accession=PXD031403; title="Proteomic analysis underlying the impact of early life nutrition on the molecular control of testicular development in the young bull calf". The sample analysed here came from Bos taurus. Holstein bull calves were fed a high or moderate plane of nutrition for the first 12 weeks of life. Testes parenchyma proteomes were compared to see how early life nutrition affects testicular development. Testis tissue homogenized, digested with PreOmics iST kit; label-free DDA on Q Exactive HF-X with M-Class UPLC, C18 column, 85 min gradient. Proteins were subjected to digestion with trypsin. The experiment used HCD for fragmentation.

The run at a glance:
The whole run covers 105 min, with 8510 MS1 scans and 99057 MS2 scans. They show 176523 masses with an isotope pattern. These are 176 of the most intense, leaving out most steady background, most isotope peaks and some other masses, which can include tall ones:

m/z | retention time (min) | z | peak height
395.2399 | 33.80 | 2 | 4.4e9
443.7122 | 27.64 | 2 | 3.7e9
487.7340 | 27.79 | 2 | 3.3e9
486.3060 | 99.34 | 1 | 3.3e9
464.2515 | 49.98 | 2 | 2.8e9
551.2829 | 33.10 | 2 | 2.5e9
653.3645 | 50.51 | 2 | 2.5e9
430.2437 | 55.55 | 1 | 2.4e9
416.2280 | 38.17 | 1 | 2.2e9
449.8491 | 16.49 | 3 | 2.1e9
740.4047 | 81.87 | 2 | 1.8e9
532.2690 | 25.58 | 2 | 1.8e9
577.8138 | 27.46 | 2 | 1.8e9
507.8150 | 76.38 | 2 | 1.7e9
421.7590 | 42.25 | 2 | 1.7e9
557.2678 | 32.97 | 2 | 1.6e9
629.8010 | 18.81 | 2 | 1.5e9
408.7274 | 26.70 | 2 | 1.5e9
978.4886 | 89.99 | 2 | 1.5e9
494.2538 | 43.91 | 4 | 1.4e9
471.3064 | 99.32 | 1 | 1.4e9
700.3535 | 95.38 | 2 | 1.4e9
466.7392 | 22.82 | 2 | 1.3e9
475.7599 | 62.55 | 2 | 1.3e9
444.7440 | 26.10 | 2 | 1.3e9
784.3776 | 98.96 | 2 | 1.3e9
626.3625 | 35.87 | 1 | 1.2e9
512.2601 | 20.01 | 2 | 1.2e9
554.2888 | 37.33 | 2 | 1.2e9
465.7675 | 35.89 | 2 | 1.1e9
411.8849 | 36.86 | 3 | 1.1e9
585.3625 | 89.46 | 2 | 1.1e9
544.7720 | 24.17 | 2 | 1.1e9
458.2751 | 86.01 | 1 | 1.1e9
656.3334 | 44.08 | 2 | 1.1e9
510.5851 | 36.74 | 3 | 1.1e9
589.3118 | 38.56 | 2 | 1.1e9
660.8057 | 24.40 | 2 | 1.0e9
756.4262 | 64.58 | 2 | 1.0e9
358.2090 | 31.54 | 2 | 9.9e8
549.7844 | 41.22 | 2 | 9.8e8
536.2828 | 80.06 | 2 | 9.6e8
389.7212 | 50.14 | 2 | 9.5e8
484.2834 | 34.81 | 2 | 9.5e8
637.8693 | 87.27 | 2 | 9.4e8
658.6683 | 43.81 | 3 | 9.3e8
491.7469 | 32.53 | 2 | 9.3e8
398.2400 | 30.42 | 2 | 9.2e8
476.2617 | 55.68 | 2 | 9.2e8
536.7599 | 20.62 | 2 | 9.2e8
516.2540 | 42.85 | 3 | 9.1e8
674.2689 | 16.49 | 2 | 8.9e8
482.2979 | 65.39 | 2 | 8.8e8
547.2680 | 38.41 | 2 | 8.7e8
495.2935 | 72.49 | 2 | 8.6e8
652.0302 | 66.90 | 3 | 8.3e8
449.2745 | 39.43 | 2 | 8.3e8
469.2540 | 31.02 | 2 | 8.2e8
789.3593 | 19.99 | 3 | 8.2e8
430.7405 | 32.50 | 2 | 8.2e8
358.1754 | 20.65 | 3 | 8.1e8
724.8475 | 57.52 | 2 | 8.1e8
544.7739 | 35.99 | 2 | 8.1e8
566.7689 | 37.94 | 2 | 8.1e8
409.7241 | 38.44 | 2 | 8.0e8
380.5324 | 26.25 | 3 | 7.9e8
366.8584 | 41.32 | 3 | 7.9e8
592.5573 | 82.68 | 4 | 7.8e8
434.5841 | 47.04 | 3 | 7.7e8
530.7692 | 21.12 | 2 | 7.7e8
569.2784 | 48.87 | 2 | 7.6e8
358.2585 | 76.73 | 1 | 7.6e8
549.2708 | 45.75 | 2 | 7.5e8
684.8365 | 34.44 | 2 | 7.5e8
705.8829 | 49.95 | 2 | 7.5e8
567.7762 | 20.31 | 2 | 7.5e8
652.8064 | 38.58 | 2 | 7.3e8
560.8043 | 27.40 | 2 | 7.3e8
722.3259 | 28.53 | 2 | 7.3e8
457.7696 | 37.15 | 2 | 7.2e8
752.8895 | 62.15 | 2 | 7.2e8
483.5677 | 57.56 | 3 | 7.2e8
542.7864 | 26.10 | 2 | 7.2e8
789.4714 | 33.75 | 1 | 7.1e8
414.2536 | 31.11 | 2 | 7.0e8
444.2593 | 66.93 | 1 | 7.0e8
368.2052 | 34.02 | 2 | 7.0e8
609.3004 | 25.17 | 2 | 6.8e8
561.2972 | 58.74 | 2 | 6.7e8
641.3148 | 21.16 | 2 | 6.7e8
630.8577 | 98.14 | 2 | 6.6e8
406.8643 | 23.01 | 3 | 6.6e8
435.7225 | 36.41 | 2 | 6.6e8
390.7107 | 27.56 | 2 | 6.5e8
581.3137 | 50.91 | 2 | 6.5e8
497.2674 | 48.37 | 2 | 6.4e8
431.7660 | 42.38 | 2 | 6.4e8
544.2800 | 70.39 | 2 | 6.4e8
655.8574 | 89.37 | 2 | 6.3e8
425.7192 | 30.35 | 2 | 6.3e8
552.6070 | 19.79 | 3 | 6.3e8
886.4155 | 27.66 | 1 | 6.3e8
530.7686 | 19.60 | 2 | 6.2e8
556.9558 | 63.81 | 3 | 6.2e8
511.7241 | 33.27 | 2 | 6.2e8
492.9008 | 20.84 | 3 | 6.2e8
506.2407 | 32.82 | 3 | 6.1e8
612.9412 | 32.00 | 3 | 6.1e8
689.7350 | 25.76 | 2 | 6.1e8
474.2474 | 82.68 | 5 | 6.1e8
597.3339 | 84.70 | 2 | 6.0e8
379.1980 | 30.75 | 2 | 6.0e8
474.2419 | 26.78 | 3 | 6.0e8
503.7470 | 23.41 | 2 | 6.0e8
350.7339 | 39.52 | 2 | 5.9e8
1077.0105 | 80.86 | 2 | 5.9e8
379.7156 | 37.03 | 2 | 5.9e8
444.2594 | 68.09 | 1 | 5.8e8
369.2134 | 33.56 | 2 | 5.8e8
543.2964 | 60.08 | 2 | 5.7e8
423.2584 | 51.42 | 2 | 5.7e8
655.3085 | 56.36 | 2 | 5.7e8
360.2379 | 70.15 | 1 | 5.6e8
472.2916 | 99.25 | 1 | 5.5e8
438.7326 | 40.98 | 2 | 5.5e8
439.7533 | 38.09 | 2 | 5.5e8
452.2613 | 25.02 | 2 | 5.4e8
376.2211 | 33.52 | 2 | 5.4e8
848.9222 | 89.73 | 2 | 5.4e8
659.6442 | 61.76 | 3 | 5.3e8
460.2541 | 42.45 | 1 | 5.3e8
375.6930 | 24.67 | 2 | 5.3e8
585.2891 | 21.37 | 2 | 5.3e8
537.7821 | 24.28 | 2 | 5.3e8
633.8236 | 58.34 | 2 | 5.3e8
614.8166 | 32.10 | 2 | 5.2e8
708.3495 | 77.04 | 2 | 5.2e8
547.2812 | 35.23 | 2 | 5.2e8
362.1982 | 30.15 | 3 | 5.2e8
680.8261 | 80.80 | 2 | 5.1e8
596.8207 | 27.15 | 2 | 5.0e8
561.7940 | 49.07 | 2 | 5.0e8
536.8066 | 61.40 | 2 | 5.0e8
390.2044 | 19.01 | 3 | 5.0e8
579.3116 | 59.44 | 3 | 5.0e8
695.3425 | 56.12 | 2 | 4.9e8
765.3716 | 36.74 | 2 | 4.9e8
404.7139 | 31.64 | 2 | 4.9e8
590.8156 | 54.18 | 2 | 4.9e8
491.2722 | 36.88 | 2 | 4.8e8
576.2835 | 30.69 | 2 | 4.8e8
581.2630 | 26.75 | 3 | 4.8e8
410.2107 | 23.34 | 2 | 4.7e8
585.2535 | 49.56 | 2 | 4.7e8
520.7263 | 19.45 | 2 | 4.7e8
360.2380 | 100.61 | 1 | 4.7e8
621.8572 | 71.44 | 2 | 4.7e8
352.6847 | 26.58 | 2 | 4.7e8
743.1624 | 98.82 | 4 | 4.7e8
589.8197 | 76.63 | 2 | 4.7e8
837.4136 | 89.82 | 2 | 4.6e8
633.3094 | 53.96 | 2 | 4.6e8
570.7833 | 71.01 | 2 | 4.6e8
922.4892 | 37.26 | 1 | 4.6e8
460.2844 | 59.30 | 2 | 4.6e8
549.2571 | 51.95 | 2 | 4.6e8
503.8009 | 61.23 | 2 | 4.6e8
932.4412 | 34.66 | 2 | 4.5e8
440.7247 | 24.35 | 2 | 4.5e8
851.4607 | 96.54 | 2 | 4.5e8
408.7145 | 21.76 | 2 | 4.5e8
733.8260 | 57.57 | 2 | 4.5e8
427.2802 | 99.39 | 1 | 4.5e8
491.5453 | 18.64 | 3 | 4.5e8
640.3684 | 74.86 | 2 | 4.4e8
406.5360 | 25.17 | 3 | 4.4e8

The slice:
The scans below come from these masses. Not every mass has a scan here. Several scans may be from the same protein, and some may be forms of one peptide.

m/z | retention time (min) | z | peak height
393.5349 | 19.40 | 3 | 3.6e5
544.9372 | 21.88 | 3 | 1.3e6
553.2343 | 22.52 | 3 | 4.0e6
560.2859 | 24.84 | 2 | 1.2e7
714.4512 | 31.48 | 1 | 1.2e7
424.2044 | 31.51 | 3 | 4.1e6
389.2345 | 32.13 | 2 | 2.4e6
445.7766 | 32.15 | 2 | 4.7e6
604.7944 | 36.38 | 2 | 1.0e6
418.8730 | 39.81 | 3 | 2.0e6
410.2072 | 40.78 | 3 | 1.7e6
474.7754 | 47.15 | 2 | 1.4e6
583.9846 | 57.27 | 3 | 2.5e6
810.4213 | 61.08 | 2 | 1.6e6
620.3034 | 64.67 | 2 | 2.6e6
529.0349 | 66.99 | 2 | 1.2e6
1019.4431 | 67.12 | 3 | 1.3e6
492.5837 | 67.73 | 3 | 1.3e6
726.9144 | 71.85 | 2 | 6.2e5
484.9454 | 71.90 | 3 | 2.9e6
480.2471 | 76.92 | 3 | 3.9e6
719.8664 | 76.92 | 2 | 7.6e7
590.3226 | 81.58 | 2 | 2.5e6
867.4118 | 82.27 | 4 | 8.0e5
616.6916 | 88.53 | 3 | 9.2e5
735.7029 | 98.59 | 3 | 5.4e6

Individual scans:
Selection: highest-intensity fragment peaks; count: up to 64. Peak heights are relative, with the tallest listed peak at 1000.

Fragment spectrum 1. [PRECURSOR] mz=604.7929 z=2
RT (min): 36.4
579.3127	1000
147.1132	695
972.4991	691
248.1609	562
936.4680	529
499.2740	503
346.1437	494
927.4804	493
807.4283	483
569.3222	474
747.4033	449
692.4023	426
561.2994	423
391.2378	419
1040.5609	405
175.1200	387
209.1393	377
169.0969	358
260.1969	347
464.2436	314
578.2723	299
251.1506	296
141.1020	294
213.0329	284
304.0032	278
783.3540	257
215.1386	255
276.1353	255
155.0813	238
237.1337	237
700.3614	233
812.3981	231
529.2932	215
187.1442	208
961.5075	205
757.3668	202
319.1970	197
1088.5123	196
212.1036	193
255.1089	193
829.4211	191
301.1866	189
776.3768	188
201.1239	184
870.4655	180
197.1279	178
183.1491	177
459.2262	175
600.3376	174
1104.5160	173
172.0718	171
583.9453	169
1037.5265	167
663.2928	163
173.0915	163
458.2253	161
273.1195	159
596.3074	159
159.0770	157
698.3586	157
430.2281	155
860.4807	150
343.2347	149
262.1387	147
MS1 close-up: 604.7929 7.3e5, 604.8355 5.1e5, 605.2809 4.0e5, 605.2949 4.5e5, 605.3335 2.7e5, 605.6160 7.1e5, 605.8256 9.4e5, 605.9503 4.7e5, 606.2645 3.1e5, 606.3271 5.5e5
Candidate peptides:
1) NGTEDLPYATK (very high)
What each peak is: y1 at 147.1132, b2 at 172.0718, y2 at 248.1609, b3-H2O at 255.1089, b3 at 273.1195, y3-H2O at 301.1866, y3 at 319.1970, y4-H2O at 464.2436, y5-H2O at 561.2994, y5 at 579.3127, y6 at 692.4023, y7 at 807.4283, y8 at 936.4680, y9 at 1037.5265

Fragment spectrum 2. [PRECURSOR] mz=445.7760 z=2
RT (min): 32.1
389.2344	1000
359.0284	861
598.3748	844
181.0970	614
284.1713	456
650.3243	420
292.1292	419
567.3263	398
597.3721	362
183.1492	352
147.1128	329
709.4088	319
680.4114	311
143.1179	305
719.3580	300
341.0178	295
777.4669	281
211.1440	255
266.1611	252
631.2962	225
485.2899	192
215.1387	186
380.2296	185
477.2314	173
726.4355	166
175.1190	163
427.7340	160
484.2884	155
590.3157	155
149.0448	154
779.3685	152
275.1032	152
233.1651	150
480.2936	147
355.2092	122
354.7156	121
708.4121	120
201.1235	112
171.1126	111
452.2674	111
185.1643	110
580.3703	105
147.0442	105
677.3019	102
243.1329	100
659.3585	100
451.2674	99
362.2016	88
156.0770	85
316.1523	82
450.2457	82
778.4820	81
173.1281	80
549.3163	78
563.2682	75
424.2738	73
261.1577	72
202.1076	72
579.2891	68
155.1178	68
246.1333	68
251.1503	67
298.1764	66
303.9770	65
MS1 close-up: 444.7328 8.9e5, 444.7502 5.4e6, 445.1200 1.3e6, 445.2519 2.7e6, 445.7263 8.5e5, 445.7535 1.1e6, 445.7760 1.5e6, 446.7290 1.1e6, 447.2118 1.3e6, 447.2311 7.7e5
Candidate peptides:
1) IPLSPVHK (very high)
What each peak is: y1 at 147.1128, a2 at 183.1492, b2 at 211.1440, y2-H2O at 266.1611, y2 at 284.1713, internal PLS at 298.1764, y7-H2O²⁺ at 380.2296, y7²⁺ at 389.2344, y4 at 480.2936, y5-H2O at 549.3163, y5 at 567.3263, y6 at 680.4114, b7-H2O at 726.4355, y7 at 777.4669

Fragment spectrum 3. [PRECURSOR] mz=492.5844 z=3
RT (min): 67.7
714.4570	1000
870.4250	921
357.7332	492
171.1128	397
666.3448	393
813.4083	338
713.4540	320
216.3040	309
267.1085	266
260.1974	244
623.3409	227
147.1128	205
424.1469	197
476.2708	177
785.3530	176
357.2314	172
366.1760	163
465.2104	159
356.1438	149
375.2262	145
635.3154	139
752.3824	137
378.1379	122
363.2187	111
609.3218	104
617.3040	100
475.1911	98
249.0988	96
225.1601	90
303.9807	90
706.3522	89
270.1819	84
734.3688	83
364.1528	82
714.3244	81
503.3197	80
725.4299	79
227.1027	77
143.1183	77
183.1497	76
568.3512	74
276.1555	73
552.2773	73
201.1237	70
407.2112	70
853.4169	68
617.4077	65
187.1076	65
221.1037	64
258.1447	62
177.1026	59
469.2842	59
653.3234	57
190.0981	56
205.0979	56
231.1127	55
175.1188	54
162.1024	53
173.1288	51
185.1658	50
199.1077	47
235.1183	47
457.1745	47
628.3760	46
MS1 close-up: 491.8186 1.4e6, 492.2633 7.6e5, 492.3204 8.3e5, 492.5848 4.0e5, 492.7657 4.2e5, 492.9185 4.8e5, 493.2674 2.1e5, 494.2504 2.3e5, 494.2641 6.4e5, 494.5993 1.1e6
Candidate peptides:
1) DLHVSTAEFTDLK (very high)
What each peak is: y1 at 147.1128, a2 at 201.1237, y2 at 260.1974, b3 at 366.1760, y3 at 375.2262, y4 at 476.2708, b5 at 552.2773, y5 at 623.3409, b6-H2O at 635.3154, b6 at 653.3234, b7-H2O at 706.3522, y6-H2O at 734.3688, y6 at 752.3824, b8 at 853.4169

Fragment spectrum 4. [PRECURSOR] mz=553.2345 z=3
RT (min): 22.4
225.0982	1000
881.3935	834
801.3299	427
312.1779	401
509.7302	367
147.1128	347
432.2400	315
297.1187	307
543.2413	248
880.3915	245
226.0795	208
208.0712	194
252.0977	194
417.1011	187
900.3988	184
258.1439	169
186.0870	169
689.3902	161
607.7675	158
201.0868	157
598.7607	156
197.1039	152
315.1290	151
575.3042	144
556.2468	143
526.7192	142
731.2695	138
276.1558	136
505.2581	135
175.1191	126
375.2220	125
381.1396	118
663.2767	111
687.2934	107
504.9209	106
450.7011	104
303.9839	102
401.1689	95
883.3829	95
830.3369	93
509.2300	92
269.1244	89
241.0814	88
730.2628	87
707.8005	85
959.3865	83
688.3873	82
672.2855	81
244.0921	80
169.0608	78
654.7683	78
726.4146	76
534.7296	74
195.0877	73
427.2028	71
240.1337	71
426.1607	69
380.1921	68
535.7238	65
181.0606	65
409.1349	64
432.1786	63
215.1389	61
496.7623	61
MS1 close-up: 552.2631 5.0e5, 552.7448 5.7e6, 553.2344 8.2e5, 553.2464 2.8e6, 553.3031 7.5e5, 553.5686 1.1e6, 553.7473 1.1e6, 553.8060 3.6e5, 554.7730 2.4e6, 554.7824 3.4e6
Candidate peptides:
1) ENAEEGQVNMEN[+0.9840]HR (very high)
What each peak is: y1 at 175.1191, b2-H2O at 226.0795, b2 at 244.0921, b3-H2O at 297.1187, y2 at 312.1779, b3 at 315.1290, y6²⁺ at 401.1689, b4-H2O at 426.1607, y3 at 427.2028, y7²⁺ at 450.7011, y9-NH3²⁺ at 534.7296, y9²⁺ at 543.2413, y4 at 556.2468, y10-H2O²⁺ at 598.7607, y10²⁺ at 607.7675, y11-H2O²⁺ at 663.2767, y11²⁺ at 672.2855, y5 at 687.2934, y12²⁺ at 707.8005, y6 at 801.3299, y7-NH3 at 883.3829, y7 at 900.3988

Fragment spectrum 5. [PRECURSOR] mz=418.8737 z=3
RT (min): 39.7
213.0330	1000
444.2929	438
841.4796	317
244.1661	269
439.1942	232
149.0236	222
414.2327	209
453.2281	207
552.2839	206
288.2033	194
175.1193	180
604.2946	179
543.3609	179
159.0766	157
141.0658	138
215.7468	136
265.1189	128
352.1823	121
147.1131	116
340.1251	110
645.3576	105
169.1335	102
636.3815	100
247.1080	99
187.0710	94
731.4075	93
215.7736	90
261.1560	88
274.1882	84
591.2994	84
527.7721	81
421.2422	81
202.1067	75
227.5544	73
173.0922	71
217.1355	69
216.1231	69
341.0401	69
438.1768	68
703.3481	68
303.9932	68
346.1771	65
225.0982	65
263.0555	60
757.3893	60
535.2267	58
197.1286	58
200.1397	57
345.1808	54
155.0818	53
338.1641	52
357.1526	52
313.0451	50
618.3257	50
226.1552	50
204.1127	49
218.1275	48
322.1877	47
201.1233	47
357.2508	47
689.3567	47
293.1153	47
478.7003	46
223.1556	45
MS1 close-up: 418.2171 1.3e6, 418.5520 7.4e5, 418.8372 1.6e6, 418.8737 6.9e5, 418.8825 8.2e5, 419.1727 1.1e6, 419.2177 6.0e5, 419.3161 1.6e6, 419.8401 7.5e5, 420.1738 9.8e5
Candidate peptides:
1) AEHLDHVMFR (high)
What each peak is: a2 at 173.0922, y1 at 175.1193, y2 at 322.1877, y5²⁺ at 345.1808, y8³⁺ at 352.1823, y3 at 453.2281, y8²⁺ at 527.7721, y5 at 689.3567

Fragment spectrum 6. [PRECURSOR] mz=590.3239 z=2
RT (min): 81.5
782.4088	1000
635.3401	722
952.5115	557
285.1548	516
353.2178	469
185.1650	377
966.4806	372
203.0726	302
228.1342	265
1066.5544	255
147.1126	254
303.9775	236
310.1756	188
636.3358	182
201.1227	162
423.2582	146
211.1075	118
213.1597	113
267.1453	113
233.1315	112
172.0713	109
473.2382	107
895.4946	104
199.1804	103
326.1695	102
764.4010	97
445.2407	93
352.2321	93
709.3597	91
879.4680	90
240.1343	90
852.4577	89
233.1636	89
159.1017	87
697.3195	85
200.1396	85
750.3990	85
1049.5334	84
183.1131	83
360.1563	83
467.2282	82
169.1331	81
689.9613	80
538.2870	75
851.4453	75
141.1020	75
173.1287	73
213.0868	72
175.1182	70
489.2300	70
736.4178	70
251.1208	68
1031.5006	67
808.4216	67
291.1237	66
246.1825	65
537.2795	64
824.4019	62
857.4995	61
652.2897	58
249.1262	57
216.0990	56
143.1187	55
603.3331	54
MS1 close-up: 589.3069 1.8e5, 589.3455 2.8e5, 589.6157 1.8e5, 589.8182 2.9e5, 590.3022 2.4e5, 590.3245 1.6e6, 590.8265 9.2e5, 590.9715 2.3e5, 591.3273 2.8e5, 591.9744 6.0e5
Candidate peptides:
1) INGIFPDIYK (very high)
What each peak is: y1 at 147.1126, internal NG at 172.0713, a2 at 200.1396, b2-NH3 at 211.1075, internal PD at 213.0868, b2 at 228.1342, b3-H2O at 267.1453, b3 at 285.1548, y2 at 310.1756, internal PDI at 326.1695, internal FPD at 360.1563, y3 at 423.2582, internal IFPD at 473.2382, internal PDIY at 489.2300, y4 at 538.2870, y5 at 635.3401, y6-H2O at 764.4010, y6 at 782.4088, b8-H2O at 852.4577, y7 at 895.4946, y8 at 952.5115, y9-NH3 at 1049.5334, y9 at 1066.5544

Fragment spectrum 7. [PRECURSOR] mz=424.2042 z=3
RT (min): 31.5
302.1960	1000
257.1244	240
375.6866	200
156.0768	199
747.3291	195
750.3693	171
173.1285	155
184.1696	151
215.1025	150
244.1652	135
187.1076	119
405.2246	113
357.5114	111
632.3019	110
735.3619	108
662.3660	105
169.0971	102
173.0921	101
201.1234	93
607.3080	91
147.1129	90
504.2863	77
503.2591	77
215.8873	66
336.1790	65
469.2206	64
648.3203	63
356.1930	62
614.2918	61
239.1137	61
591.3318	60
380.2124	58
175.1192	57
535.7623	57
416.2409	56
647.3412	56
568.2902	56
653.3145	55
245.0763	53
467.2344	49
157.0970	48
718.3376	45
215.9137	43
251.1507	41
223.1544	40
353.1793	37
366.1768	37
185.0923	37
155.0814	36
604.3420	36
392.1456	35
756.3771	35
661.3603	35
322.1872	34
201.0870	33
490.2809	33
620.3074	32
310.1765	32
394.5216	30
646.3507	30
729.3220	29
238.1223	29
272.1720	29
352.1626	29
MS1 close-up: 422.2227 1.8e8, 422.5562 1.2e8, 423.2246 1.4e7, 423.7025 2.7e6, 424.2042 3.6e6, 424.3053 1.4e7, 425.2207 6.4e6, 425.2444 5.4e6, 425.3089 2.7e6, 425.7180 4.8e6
Against scan 5, this peptide measures about 15.99 Da heavier. The peaks in common include that scan's y1 and y2. Moved by the same mass, divided by the ion's charge: that scan's y3 to 469.2206, y5²⁺ to 353.1793, y8²⁺ to 535.7623, y8³⁺ to 357.5114.
Candidate peptides:
1) AEHLDHVM[+15.9949]FR (high)
What each peak is: a2 at 173.0921, y1 at 175.1192, b2 at 201.0870, y2 at 322.1872, b6²⁺ at 352.1626, y5²⁺ at 353.1793, y8³⁺ at 357.5114, y3-CH4SO at 405.2246, y7²⁺ at 467.2344, y3 at 469.2206, y8²⁺ at 535.7623, y4 at 568.2902, y6-CH4SO at 756.3771

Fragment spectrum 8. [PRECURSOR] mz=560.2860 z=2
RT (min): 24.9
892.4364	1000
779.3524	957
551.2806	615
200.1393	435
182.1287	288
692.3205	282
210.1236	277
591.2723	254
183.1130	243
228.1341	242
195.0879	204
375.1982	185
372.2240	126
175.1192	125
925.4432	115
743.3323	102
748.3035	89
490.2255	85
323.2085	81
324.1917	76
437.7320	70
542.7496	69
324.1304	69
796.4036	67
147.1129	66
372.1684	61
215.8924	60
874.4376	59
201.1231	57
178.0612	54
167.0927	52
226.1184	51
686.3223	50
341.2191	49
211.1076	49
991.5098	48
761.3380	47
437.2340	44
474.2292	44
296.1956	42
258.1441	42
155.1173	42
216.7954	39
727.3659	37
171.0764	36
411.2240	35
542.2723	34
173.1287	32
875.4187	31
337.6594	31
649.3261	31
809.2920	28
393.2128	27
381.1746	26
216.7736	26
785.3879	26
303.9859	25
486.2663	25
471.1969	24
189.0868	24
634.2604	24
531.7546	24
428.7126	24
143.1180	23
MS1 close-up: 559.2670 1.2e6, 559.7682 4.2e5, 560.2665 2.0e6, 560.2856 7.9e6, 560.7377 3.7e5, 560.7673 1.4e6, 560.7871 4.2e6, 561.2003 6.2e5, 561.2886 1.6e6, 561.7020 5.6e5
Candidate peptides:
1) QVISTTDAER (very high)
What each peak is: internal ST-H2O at 171.0764, internal IS-CO at 173.1287, y1 at 175.1192, internal IS-H2O at 183.1130, internal ST at 189.0868, a2 at 200.1393, internal IS at 201.1231, b2-H2O at 210.1236, b2-NH3 at 211.1076, b2 at 228.1341, b3-H2O at 323.2085, b3-NH3 at 324.1917, y6-H2O²⁺ at 337.6594, b3 at 341.2191, y3 at 375.1982, y7-H2O²⁺ at 381.1746, b4-NH3 at 411.2240, y4 at 490.2255, p-H2O²⁺ at 551.2806, y5 at 591.2723, y6 at 692.3205, b7-H2O at 727.3659, y7-H2O at 761.3380, y7 at 779.3524, y8 at 892.4364, y9 at 991.5098

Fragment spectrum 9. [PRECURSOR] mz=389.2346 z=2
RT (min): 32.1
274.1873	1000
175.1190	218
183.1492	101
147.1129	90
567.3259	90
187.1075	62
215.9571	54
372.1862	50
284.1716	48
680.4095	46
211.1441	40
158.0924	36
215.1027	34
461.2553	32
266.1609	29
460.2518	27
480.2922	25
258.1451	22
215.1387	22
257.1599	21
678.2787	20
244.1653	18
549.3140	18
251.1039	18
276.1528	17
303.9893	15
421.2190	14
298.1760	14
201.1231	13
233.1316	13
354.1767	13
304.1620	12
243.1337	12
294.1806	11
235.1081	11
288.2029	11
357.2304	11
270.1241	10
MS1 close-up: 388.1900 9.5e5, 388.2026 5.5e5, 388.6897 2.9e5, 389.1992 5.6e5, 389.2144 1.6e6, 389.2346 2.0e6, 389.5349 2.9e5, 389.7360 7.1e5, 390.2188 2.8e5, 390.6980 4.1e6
Against scan 2, this peptide measures about 113.08 Da lighter. The two peak together, so the shorter may have broken off the longer in the ion source. Shared peaks include that scan's y1, y2, y4, y5 and y6.
Candidate peptides:
1) PLSPVHK (very high)
What each peak is: y1 at 147.1129, a2 at 183.1492, b2 at 211.1441, y2-H2O at 266.1609, y2 at 284.1716, b3 at 298.1760, internal SPVH at 421.2190, y4 at 480.2922, y5-H2O at 549.3140, y5 at 567.3259, y6 at 680.4095

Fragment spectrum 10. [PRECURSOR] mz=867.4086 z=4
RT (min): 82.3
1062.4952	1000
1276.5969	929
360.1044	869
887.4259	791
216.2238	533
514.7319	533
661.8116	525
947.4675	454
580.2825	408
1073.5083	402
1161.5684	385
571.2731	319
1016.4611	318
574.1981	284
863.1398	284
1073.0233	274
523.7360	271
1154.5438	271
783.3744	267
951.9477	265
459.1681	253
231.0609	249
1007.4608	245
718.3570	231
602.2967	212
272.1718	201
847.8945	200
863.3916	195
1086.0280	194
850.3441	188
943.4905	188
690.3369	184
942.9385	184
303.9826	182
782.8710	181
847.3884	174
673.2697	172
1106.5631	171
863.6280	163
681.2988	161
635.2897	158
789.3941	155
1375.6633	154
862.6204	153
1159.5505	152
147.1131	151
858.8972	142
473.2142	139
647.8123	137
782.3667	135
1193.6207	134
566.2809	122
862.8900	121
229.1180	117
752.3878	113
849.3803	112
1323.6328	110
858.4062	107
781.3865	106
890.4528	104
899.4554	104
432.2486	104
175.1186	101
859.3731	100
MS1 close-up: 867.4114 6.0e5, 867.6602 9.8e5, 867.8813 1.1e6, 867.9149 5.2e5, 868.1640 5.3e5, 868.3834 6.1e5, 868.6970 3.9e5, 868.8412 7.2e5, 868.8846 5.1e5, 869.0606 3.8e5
Candidate peptides:
1) DERPHFYTLYLEEPDSSGHSYGPVSSEVIR (high)
What each peak is: y1 at 175.1186, b7²⁺ at 473.2142, b8-H2O²⁺ at 514.7319, b8²⁺ at 523.7360, b9-H2O²⁺ at 571.2731, b9²⁺ at 580.2825, b5 at 635.2897, b10²⁺ at 661.8116, b11²⁺ at 718.3570, y15²⁺ at 781.3865, b6 at 782.3667, b12²⁺ at 782.8710, b12²⁺+i at 783.3744, b13²⁺ at 847.3884, b13²⁺+i at 847.8945, p-NH3⁴⁺ at 863.1398, p-NH3⁴⁺+i at 863.3916, y17²⁺ at 887.4259, y18-H2O²⁺ at 942.9385, y18²⁺ at 951.9477, y19-H2O²⁺ at 1007.4608, y19²⁺ at 1016.4611, y20²⁺ at 1073.0233, y10 at 1106.5631, y21²⁺ at 1154.5438, b9 at 1159.5505, y11 at 1193.6207

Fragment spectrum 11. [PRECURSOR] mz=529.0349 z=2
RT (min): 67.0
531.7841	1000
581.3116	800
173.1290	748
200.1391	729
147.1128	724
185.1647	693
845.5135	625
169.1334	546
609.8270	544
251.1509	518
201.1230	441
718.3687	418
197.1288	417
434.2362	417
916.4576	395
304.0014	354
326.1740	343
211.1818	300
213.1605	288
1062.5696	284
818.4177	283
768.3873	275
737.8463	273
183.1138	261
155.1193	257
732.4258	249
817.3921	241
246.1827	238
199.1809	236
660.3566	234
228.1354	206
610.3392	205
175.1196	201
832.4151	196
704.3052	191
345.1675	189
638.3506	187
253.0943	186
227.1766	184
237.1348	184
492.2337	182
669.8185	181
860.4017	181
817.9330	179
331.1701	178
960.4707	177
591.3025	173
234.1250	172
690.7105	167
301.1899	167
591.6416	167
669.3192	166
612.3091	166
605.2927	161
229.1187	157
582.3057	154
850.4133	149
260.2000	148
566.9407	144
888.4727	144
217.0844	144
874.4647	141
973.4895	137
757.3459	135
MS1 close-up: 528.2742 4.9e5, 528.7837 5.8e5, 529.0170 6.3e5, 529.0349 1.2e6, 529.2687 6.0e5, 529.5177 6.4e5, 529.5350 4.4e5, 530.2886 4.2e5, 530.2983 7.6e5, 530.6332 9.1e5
Candidate peptides: not identified

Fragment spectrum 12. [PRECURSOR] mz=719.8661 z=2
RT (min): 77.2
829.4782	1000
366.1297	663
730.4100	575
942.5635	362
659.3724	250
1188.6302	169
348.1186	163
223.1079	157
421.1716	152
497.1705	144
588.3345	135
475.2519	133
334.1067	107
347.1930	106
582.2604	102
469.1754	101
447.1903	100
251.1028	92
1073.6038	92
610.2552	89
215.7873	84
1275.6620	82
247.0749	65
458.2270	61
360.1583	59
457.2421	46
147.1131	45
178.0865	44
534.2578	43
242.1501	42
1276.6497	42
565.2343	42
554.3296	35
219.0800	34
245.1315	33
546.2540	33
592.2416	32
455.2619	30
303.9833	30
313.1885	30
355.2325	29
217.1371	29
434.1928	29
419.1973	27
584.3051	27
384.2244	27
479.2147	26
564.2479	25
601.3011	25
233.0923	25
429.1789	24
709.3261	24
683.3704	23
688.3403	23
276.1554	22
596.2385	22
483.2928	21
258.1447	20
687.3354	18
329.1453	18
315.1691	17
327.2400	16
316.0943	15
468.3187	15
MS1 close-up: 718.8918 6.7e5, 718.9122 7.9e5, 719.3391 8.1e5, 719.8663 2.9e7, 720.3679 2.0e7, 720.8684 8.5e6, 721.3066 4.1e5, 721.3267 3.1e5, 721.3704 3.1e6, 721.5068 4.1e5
Candidate peptides:
1) YSDMIVAAIQAEK (very high)
What each peak is: y1 at 147.1131, internal MI-CO at 217.1371, internal DM-CO at 219.0800, a2 at 223.1079, b2-H2O at 233.0923, internal IQ at 242.1501, internal MI at 245.1315, internal DM at 247.0749, b2 at 251.1028, y2-H2O at 258.1447, y2 at 276.1554, internal AIQ at 313.1885, internal SDM-H2O at 316.0943, internal QAE at 329.1453, internal SDM at 334.1067, y3 at 347.1930, b3-H2O at 348.1186, internal IVAA at 355.2325, internal DMI at 360.1583, b3 at 366.1297, internal AAIQ at 384.2244, internal SDMI at 447.1903, y4-H2O at 457.2421, y4-NH3 at 458.2270, a4 at 469.1754, y4 at 475.2519, b4 at 497.1705, a5 at 582.2604, y5 at 588.3345, b5-H2O at 592.2416, b5 at 610.2552, y6 at 659.3724, b6 at 709.3261, y7 at 730.4100, y8 at 829.4782, y9 at 942.5635, y10 at 1073.6038, y11 at 1188.6302, y12 at 1275.6620

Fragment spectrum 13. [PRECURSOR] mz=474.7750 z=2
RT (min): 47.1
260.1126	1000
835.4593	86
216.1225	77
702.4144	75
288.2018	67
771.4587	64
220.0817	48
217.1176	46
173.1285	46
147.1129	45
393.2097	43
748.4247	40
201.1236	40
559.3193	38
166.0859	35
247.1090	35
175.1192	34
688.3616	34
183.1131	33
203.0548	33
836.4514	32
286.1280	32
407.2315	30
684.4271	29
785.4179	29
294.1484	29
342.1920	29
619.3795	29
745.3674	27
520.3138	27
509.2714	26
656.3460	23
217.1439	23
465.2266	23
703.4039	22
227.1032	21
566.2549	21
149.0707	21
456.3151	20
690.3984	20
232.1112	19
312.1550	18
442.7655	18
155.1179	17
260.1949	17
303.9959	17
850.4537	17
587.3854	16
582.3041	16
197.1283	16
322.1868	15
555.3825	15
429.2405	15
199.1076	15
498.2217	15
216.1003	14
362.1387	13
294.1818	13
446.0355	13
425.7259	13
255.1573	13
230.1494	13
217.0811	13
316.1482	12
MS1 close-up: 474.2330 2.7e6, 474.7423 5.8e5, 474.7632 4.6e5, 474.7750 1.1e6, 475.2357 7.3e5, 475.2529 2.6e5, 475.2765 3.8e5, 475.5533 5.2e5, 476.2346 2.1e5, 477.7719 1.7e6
Candidate peptides:
1) ISEVLLM[+15.9949]K (very high)
What each peak is: y1 at 147.1129, a2 at 173.1285, b2-H2O at 183.1131, b2 at 201.1236, y2-CH4SO at 230.1494, y2 at 294.1484, b3-H2O at 312.1550, y3 at 407.2315, y4-CH4SO at 456.3151, y4 at 520.3138, y5-CH4SO at 555.3825, y5 at 619.3795, y6-CH4SO at 684.4271, y6 at 748.4247, y7-CH4SO at 771.4587, y7 at 835.4593

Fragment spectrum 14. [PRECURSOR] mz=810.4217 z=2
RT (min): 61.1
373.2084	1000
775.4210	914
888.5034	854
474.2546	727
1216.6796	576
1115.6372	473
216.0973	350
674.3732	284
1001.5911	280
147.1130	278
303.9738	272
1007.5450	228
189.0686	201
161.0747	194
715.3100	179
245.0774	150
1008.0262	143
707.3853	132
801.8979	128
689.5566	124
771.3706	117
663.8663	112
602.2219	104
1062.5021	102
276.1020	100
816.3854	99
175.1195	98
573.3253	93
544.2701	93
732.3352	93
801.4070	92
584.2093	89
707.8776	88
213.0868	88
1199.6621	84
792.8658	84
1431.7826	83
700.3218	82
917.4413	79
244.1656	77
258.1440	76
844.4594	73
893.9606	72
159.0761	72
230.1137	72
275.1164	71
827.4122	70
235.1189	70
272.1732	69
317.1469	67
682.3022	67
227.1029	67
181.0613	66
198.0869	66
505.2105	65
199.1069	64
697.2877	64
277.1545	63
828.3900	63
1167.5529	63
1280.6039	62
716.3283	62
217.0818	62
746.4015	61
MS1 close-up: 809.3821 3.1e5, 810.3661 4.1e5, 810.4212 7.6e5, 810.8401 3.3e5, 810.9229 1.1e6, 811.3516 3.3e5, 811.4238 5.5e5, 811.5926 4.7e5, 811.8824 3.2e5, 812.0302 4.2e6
Candidate peptides:
1) GMSQTNLITTVTPEK (very high)
What each peak is: y1 at 147.1130, a2 at 161.0747, b2 at 189.0686, internal SQ-H2O at 198.0869, internal TP at 199.1069, internal SQ at 216.0973, internal PE at 227.1029, internal QT at 230.1137, y2-H2O at 258.1440, b3 at 276.1020, internal SQT at 317.1469, y3 at 373.2084, y4 at 474.2546, b5 at 505.2105, y5 at 573.3253, b6-NH3 at 602.2219, y12-H2O²⁺ at 663.8663, y6 at 674.3732, y13-H2O²⁺ at 707.3853, y13-NH3²⁺ at 707.8776, b7-NH3 at 715.3100, b7 at 732.3352, y7 at 775.4210, b8-H2O at 827.4122, b8-NH3 at 828.3900, y8 at 888.5034, y9 at 1001.5911, y10 at 1115.6372, y11-NH3 at 1199.6621, y11 at 1216.6796, y13 at 1431.7826

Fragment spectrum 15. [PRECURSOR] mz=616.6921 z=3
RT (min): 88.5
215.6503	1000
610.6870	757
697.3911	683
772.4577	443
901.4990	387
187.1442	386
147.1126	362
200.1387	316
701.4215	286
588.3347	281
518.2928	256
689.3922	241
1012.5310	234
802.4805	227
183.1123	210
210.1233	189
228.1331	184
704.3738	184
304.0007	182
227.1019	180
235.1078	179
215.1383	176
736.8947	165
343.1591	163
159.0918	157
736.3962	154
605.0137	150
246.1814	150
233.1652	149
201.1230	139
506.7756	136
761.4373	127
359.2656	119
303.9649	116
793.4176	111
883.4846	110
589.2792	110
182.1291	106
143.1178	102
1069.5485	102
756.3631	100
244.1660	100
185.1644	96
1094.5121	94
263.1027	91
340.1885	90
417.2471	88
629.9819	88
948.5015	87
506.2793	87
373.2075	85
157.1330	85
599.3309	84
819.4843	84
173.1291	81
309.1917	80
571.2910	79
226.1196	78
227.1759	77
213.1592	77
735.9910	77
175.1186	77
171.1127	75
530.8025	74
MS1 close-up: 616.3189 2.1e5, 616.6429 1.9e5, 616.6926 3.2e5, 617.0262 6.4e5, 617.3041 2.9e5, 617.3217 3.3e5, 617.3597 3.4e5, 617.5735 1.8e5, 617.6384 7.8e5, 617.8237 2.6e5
Candidate peptides:
1) QVVKPPGLQEAINDLVK (very high)
What each peak is: internal GL-CO at 143.1178, y1 at 147.1126, internal GL at 171.1127, internal LV-CO at 185.1644, a2 at 200.1387, b2-H2O at 210.1233, internal LV at 213.1592, b2 at 228.1331, y2 at 246.1814, b3-H2O at 309.1917, internal IND at 343.1591, y3 at 359.2656, y9-H2O²⁺ at 506.2793, y9-NH3²⁺ at 506.7756, y5 at 588.3347, p-H2O³⁺ at 610.6870, b7-NH3 at 689.3922, y13²⁺ at 697.3911, y6 at 701.4215, b14-H2O²⁺ at 736.3962, b14-NH3²⁺ at 736.8947, y14²⁺ at 761.4373, y7 at 772.4577, b8-NH3 at 802.4805, y8-H2O at 883.4846, y8 at 901.4990, y9-NH3 at 1012.5310

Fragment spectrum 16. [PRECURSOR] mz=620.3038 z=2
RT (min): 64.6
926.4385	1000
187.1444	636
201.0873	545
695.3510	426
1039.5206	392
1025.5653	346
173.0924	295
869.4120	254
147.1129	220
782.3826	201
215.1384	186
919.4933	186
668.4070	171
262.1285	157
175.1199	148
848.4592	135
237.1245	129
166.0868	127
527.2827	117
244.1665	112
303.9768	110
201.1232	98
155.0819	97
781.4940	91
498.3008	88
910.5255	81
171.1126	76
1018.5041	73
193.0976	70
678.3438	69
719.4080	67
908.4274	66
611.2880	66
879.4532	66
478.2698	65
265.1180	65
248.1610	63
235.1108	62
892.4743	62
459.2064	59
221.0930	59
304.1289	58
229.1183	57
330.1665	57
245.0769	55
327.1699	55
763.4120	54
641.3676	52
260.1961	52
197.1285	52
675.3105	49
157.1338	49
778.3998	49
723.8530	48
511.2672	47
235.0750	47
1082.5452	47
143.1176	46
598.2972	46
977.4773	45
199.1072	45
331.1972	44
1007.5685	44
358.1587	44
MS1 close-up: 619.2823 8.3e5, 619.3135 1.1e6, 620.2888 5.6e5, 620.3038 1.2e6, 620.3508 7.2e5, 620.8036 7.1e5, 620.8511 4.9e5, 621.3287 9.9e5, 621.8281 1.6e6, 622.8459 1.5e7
Candidate peptides:
1) AEIGSSPFFER (very high)
What each peak is: internal IG-CO at 143.1176, internal IG at 171.1126, a2 at 173.0924, y1 at 175.1199, b2 at 201.0873, y4 at 598.2972, y5 at 695.3510, y6 at 782.3826, y7 at 869.4120, y8-H2O at 908.4274, y8 at 926.4385, y9 at 1039.5206
Probable co-eluting peptide: ASYAEQLSMLK (2+, m/z 620.82): y1 at 147.1129, y2 at 260.1961, y4 at 478.2698, y6 at 719.4080, y7 at 848.4592, y8 at 919.4933

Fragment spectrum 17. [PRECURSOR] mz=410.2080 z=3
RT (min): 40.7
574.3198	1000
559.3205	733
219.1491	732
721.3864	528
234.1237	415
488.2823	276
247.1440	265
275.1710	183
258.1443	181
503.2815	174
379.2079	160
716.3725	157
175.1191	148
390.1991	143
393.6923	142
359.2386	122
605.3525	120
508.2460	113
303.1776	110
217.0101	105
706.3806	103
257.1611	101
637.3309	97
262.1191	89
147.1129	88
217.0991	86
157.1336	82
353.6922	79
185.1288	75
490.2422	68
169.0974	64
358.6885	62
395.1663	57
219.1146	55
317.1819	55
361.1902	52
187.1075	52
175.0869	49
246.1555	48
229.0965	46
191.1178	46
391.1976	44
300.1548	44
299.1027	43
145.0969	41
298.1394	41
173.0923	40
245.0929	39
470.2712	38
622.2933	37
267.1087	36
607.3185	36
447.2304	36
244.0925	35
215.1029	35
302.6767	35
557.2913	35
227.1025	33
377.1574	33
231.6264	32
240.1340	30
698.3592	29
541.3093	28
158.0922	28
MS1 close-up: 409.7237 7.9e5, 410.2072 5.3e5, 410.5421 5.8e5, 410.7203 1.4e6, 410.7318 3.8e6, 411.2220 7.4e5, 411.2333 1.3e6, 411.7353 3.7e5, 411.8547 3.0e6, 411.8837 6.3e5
Candidate peptides:
1) EHQINVEGFR (high)
What each peak is: y1-NH3 at 158.0922, y1 at 175.1191, b2 at 267.1087, b3-H2O at 377.1574, y3 at 379.2079, b3 at 395.1663, b4-H2O at 490.2422, b4 at 508.2460, y5 at 607.3185, b5 at 622.2933
Probable co-eluting peptide: VFALDQK (2+, m/z 410.73): y1 at 147.1129, b2 at 247.1440, y2 at 275.1710, y3 at 390.1991, y4 at 503.2815, y5 at 574.3198, y6 at 721.3864

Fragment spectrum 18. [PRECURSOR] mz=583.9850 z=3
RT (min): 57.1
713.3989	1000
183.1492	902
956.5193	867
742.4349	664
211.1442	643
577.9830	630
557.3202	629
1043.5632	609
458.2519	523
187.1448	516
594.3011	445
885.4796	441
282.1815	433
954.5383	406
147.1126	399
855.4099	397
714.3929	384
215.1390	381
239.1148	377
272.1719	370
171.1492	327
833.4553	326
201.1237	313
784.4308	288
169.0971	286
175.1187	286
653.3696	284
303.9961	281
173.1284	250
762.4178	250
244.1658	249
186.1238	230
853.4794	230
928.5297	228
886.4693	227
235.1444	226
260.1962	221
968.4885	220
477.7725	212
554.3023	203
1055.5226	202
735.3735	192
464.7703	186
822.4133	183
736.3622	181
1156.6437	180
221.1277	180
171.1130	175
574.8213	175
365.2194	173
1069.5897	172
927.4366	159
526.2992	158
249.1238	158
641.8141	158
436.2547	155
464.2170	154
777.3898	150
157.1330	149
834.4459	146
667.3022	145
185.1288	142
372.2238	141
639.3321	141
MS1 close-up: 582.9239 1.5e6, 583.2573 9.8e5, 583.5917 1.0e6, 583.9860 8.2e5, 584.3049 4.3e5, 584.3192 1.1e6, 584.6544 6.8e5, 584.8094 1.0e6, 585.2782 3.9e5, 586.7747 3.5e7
Candidate peptides:
1) TVGFRPQGITVQFSGR (very low)
What each peak is: a2 at 173.1284, y1 at 175.1187, b2 at 201.1237, p-H2O³⁺ at 577.9830, y5 at 594.3011, y7-NH3 at 777.3898, a9 at 928.5297, b9 at 956.5193, b11 at 1156.6437
Probable co-eluting peptide: LSISETYDLK (2+, m/z 584.81): y1 at 147.1126, y2 at 260.1962, y5 at 639.3321, y7 at 855.4099, y8 at 968.4885, y9 at 1055.5226

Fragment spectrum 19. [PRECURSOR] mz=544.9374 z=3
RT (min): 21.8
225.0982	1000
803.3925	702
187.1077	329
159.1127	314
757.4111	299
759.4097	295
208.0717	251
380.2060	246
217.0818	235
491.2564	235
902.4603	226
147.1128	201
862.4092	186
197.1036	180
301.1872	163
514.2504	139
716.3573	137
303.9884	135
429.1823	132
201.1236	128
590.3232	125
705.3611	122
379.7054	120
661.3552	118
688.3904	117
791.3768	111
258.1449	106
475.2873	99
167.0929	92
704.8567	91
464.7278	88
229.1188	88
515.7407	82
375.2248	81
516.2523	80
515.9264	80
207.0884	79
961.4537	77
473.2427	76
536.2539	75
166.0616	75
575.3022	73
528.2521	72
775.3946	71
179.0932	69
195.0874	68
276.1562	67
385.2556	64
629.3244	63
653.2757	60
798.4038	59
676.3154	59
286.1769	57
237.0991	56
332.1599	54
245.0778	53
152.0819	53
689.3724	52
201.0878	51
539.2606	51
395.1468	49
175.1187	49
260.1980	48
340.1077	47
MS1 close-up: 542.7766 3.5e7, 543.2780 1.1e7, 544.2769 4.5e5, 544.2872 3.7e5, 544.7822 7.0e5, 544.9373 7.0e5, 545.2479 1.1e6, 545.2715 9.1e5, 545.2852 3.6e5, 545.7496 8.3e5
Candidate peptides:
1) SHYK[+57.0215]VGENADSQIK (low)
What each peak is: y1 at 147.1128, a2 at 197.1036, b2-H2O at 207.0884, b2 at 225.0982, y2 at 260.1980, y4 at 475.2873, y13³⁺ at 515.9264, p-NH3³⁺ at 539.2606, y6 at 661.3552, y12²⁺ at 704.8567, y12²⁺+i at 705.3611, y7 at 775.3946, y9 at 961.4537

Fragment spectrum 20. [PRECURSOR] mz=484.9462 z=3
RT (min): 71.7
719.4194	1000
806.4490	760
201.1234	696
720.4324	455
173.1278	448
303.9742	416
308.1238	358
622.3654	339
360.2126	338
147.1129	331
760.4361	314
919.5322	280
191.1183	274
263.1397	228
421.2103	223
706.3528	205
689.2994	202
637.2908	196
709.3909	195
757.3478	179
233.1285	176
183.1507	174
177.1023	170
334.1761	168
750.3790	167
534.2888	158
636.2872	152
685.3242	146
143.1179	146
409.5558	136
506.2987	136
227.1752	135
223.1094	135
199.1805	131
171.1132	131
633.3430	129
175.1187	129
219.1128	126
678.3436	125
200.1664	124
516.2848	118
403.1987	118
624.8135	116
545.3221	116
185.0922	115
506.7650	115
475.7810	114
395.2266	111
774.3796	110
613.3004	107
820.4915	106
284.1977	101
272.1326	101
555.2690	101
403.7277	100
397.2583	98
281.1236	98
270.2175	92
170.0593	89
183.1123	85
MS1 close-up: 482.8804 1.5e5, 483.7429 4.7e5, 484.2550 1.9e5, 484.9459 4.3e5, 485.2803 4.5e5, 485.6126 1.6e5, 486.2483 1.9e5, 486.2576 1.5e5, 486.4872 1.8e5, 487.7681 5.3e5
Candidate peptides:
1) LSYGLLSPPQLHK (very high)
What each peak is: internal GL-CO at 143.1179, y1 at 147.1129, internal GL at 171.1132, a2 at 173.1278, b2-H2O at 183.1123, internal SP at 185.0922, internal LL-CO at 199.1805, b2 at 201.1234, internal LL at 227.1752, internal GLL at 284.1977, internal SYG at 308.1238, internal YGL at 334.1761, y6²⁺ at 360.2126, internal LSPP at 395.2266, y3 at 397.2583, b4-H2O at 403.1987, y7²⁺ at 403.7277, b4 at 421.2103, a5 at 506.2987, b5-H2O at 516.2848, b5 at 534.2888, y10²⁺ at 545.3221, y5 at 622.3654, y6 at 719.4194, y7 at 806.4490, y8 at 919.5322

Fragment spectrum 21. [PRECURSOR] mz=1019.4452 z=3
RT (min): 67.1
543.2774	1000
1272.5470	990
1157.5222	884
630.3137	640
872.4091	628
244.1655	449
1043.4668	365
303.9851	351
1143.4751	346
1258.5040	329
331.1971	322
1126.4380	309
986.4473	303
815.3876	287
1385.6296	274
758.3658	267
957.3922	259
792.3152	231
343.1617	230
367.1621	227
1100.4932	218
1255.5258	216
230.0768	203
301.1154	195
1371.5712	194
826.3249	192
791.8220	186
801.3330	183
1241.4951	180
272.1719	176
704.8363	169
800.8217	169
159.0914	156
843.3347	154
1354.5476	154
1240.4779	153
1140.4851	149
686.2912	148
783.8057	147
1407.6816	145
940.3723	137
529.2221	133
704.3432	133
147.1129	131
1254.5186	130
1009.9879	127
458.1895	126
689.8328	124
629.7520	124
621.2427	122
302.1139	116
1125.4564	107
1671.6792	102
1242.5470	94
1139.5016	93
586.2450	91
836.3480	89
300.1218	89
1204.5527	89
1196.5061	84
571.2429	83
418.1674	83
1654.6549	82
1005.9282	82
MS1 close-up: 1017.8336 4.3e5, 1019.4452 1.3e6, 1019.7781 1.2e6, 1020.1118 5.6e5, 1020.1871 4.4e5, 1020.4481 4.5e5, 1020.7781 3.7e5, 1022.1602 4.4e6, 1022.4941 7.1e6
Candidate peptides:
1) QPGTSENENWDLNDALDGGGNGGGASPDSPK (very high)
What each peak is: y1 at 147.1129, immonium W at 159.0914, internal ND at 230.0768, y2 at 244.1655, internal NDA at 301.1154, internal WD at 302.1139, y3 at 331.1971, internal DLN at 343.1617, b4-NH3 at 367.1621, internal DLND at 458.1895, y5 at 543.2774, internal PGTSEN at 586.2450, y6 at 630.3137, y8 at 758.3658, y9 at 815.3876, b8-NH3 at 826.3249, b8 at 843.3347, y10 at 872.4091, b9-NH3 at 940.3723, b9 at 957.3922, y11 at 986.4473, y12 at 1043.4668, y13 at 1100.4932, b10-H2O at 1125.4564, b10-NH3 at 1126.4380, y14-H2O at 1139.5016, y14-NH3 at 1140.4851, b10 at 1143.4751, y14 at 1157.5222, b11-H2O at 1240.4779, y15-H2O at 1254.5186, y15-NH3 at 1255.5258, b11 at 1258.5040, y15 at 1272.5470, b12-NH3 at 1354.5476, b12 at 1371.5712, y16 at 1385.6296, b15-NH3 at 1654.6549, b15 at 1671.6792

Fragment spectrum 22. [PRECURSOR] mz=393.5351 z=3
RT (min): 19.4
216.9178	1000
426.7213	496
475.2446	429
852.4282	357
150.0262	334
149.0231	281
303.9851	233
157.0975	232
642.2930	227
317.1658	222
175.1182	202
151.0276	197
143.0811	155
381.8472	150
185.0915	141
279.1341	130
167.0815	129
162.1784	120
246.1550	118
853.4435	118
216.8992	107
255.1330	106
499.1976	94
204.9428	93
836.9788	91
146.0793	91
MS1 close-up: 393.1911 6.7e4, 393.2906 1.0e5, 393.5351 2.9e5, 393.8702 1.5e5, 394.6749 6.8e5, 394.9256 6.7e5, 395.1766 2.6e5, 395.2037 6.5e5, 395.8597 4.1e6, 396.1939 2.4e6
Candidate peptides:
1) AASPPLDQHSR (high)
What each peak is: b2 at 143.0811, y1 at 175.1182, y4-H2O²⁺ at 255.1330, y8³⁺ at 317.1658, y7²⁺ at 426.7213, y8²⁺ at 475.2446, y5 at 642.2930, y7 at 852.4282

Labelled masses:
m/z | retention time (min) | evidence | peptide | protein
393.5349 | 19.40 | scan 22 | AASPPLDQHSR | LPXN
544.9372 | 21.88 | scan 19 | SHYK[+57.0215]VGENADSQIK (uncertain) | H1-0, if the peptide is right
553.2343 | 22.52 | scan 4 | ENAEEGQVNMEN[+0.9840]HR | CD99
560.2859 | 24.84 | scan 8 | QVISTTDAER | PGM3
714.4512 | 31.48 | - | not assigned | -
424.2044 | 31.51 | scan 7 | AEHLDHVM[+15.9949]FR | PGM3
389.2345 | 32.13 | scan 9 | PLSPVHK | ENPP1
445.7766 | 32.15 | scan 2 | IPLSPVHK | ENPP1
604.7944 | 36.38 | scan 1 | NGTEDLPYATK | NSDHL
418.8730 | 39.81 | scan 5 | AEHLDHVMFR | PGM3
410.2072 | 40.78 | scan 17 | EHQINVEGFR | IFI35
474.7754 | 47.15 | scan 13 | ISEVLLM[+15.9949]K | RBMX
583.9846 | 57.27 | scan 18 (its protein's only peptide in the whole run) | TVGFRPQGITVQFSGR (only a guess) | PROSER2, if the peptide is right (rests on one peptide)
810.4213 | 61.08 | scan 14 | GMSQTNLITTVTPEK | EPB41L3
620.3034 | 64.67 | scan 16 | AEIGSSPFFER | LPXN
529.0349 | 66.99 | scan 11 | not assigned | -
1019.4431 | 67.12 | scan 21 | QPGTSENENWDLNDALDGGGNGGGASPDSPK | CD99
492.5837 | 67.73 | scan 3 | DLHVSTAEFTDLK | ZW10
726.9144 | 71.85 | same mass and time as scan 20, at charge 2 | LSYGLLSPPQLHK | ENPP1
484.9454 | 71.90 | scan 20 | LSYGLLSPPQLHK | ENPP1
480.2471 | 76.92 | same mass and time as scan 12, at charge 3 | YSDMIVAAIQAEK | H1-0
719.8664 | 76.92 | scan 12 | YSDMIVAAIQAEK | H1-0
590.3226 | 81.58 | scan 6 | INGIFPDIYK | ENPP1
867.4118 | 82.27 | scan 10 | DERPHFYTLYLEEPDSSGHSYGPVSSEVIR | ENPP1
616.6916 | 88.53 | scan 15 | QVVKPPGLQEAINDLVK | PGM3
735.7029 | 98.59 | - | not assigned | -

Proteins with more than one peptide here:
- Scans 2, 6, 9, 10 and 20: 5 peptides of Ectonucleotide pyrophosphatase/phosphodiesterase family member 1 (ENPP1, F1MNS5). These scans cover residues 329-338, 362-391, 717-724 and 734-746 of its 924 residues.
- Scans 4 and 21: 2 peptides of CD99 molecule (CD99, A0A3Q1NN33). These scans cover residues 79-109 and 159-172 of its 186 residues.
- Scans 5, 7, 8 and 15: 3 peptides of Phosphoacetylglucosamine mutase (PGM3, A0A3Q1LUV2). These scans cover residues 213-222 and 641-667 of its 723 residues.
- Scans 16 and 22: 2 peptides of Leupaxin (LPXN, A0A3Q1M750). These scans cover residues 75-85 and 233-243 of its 436 residues.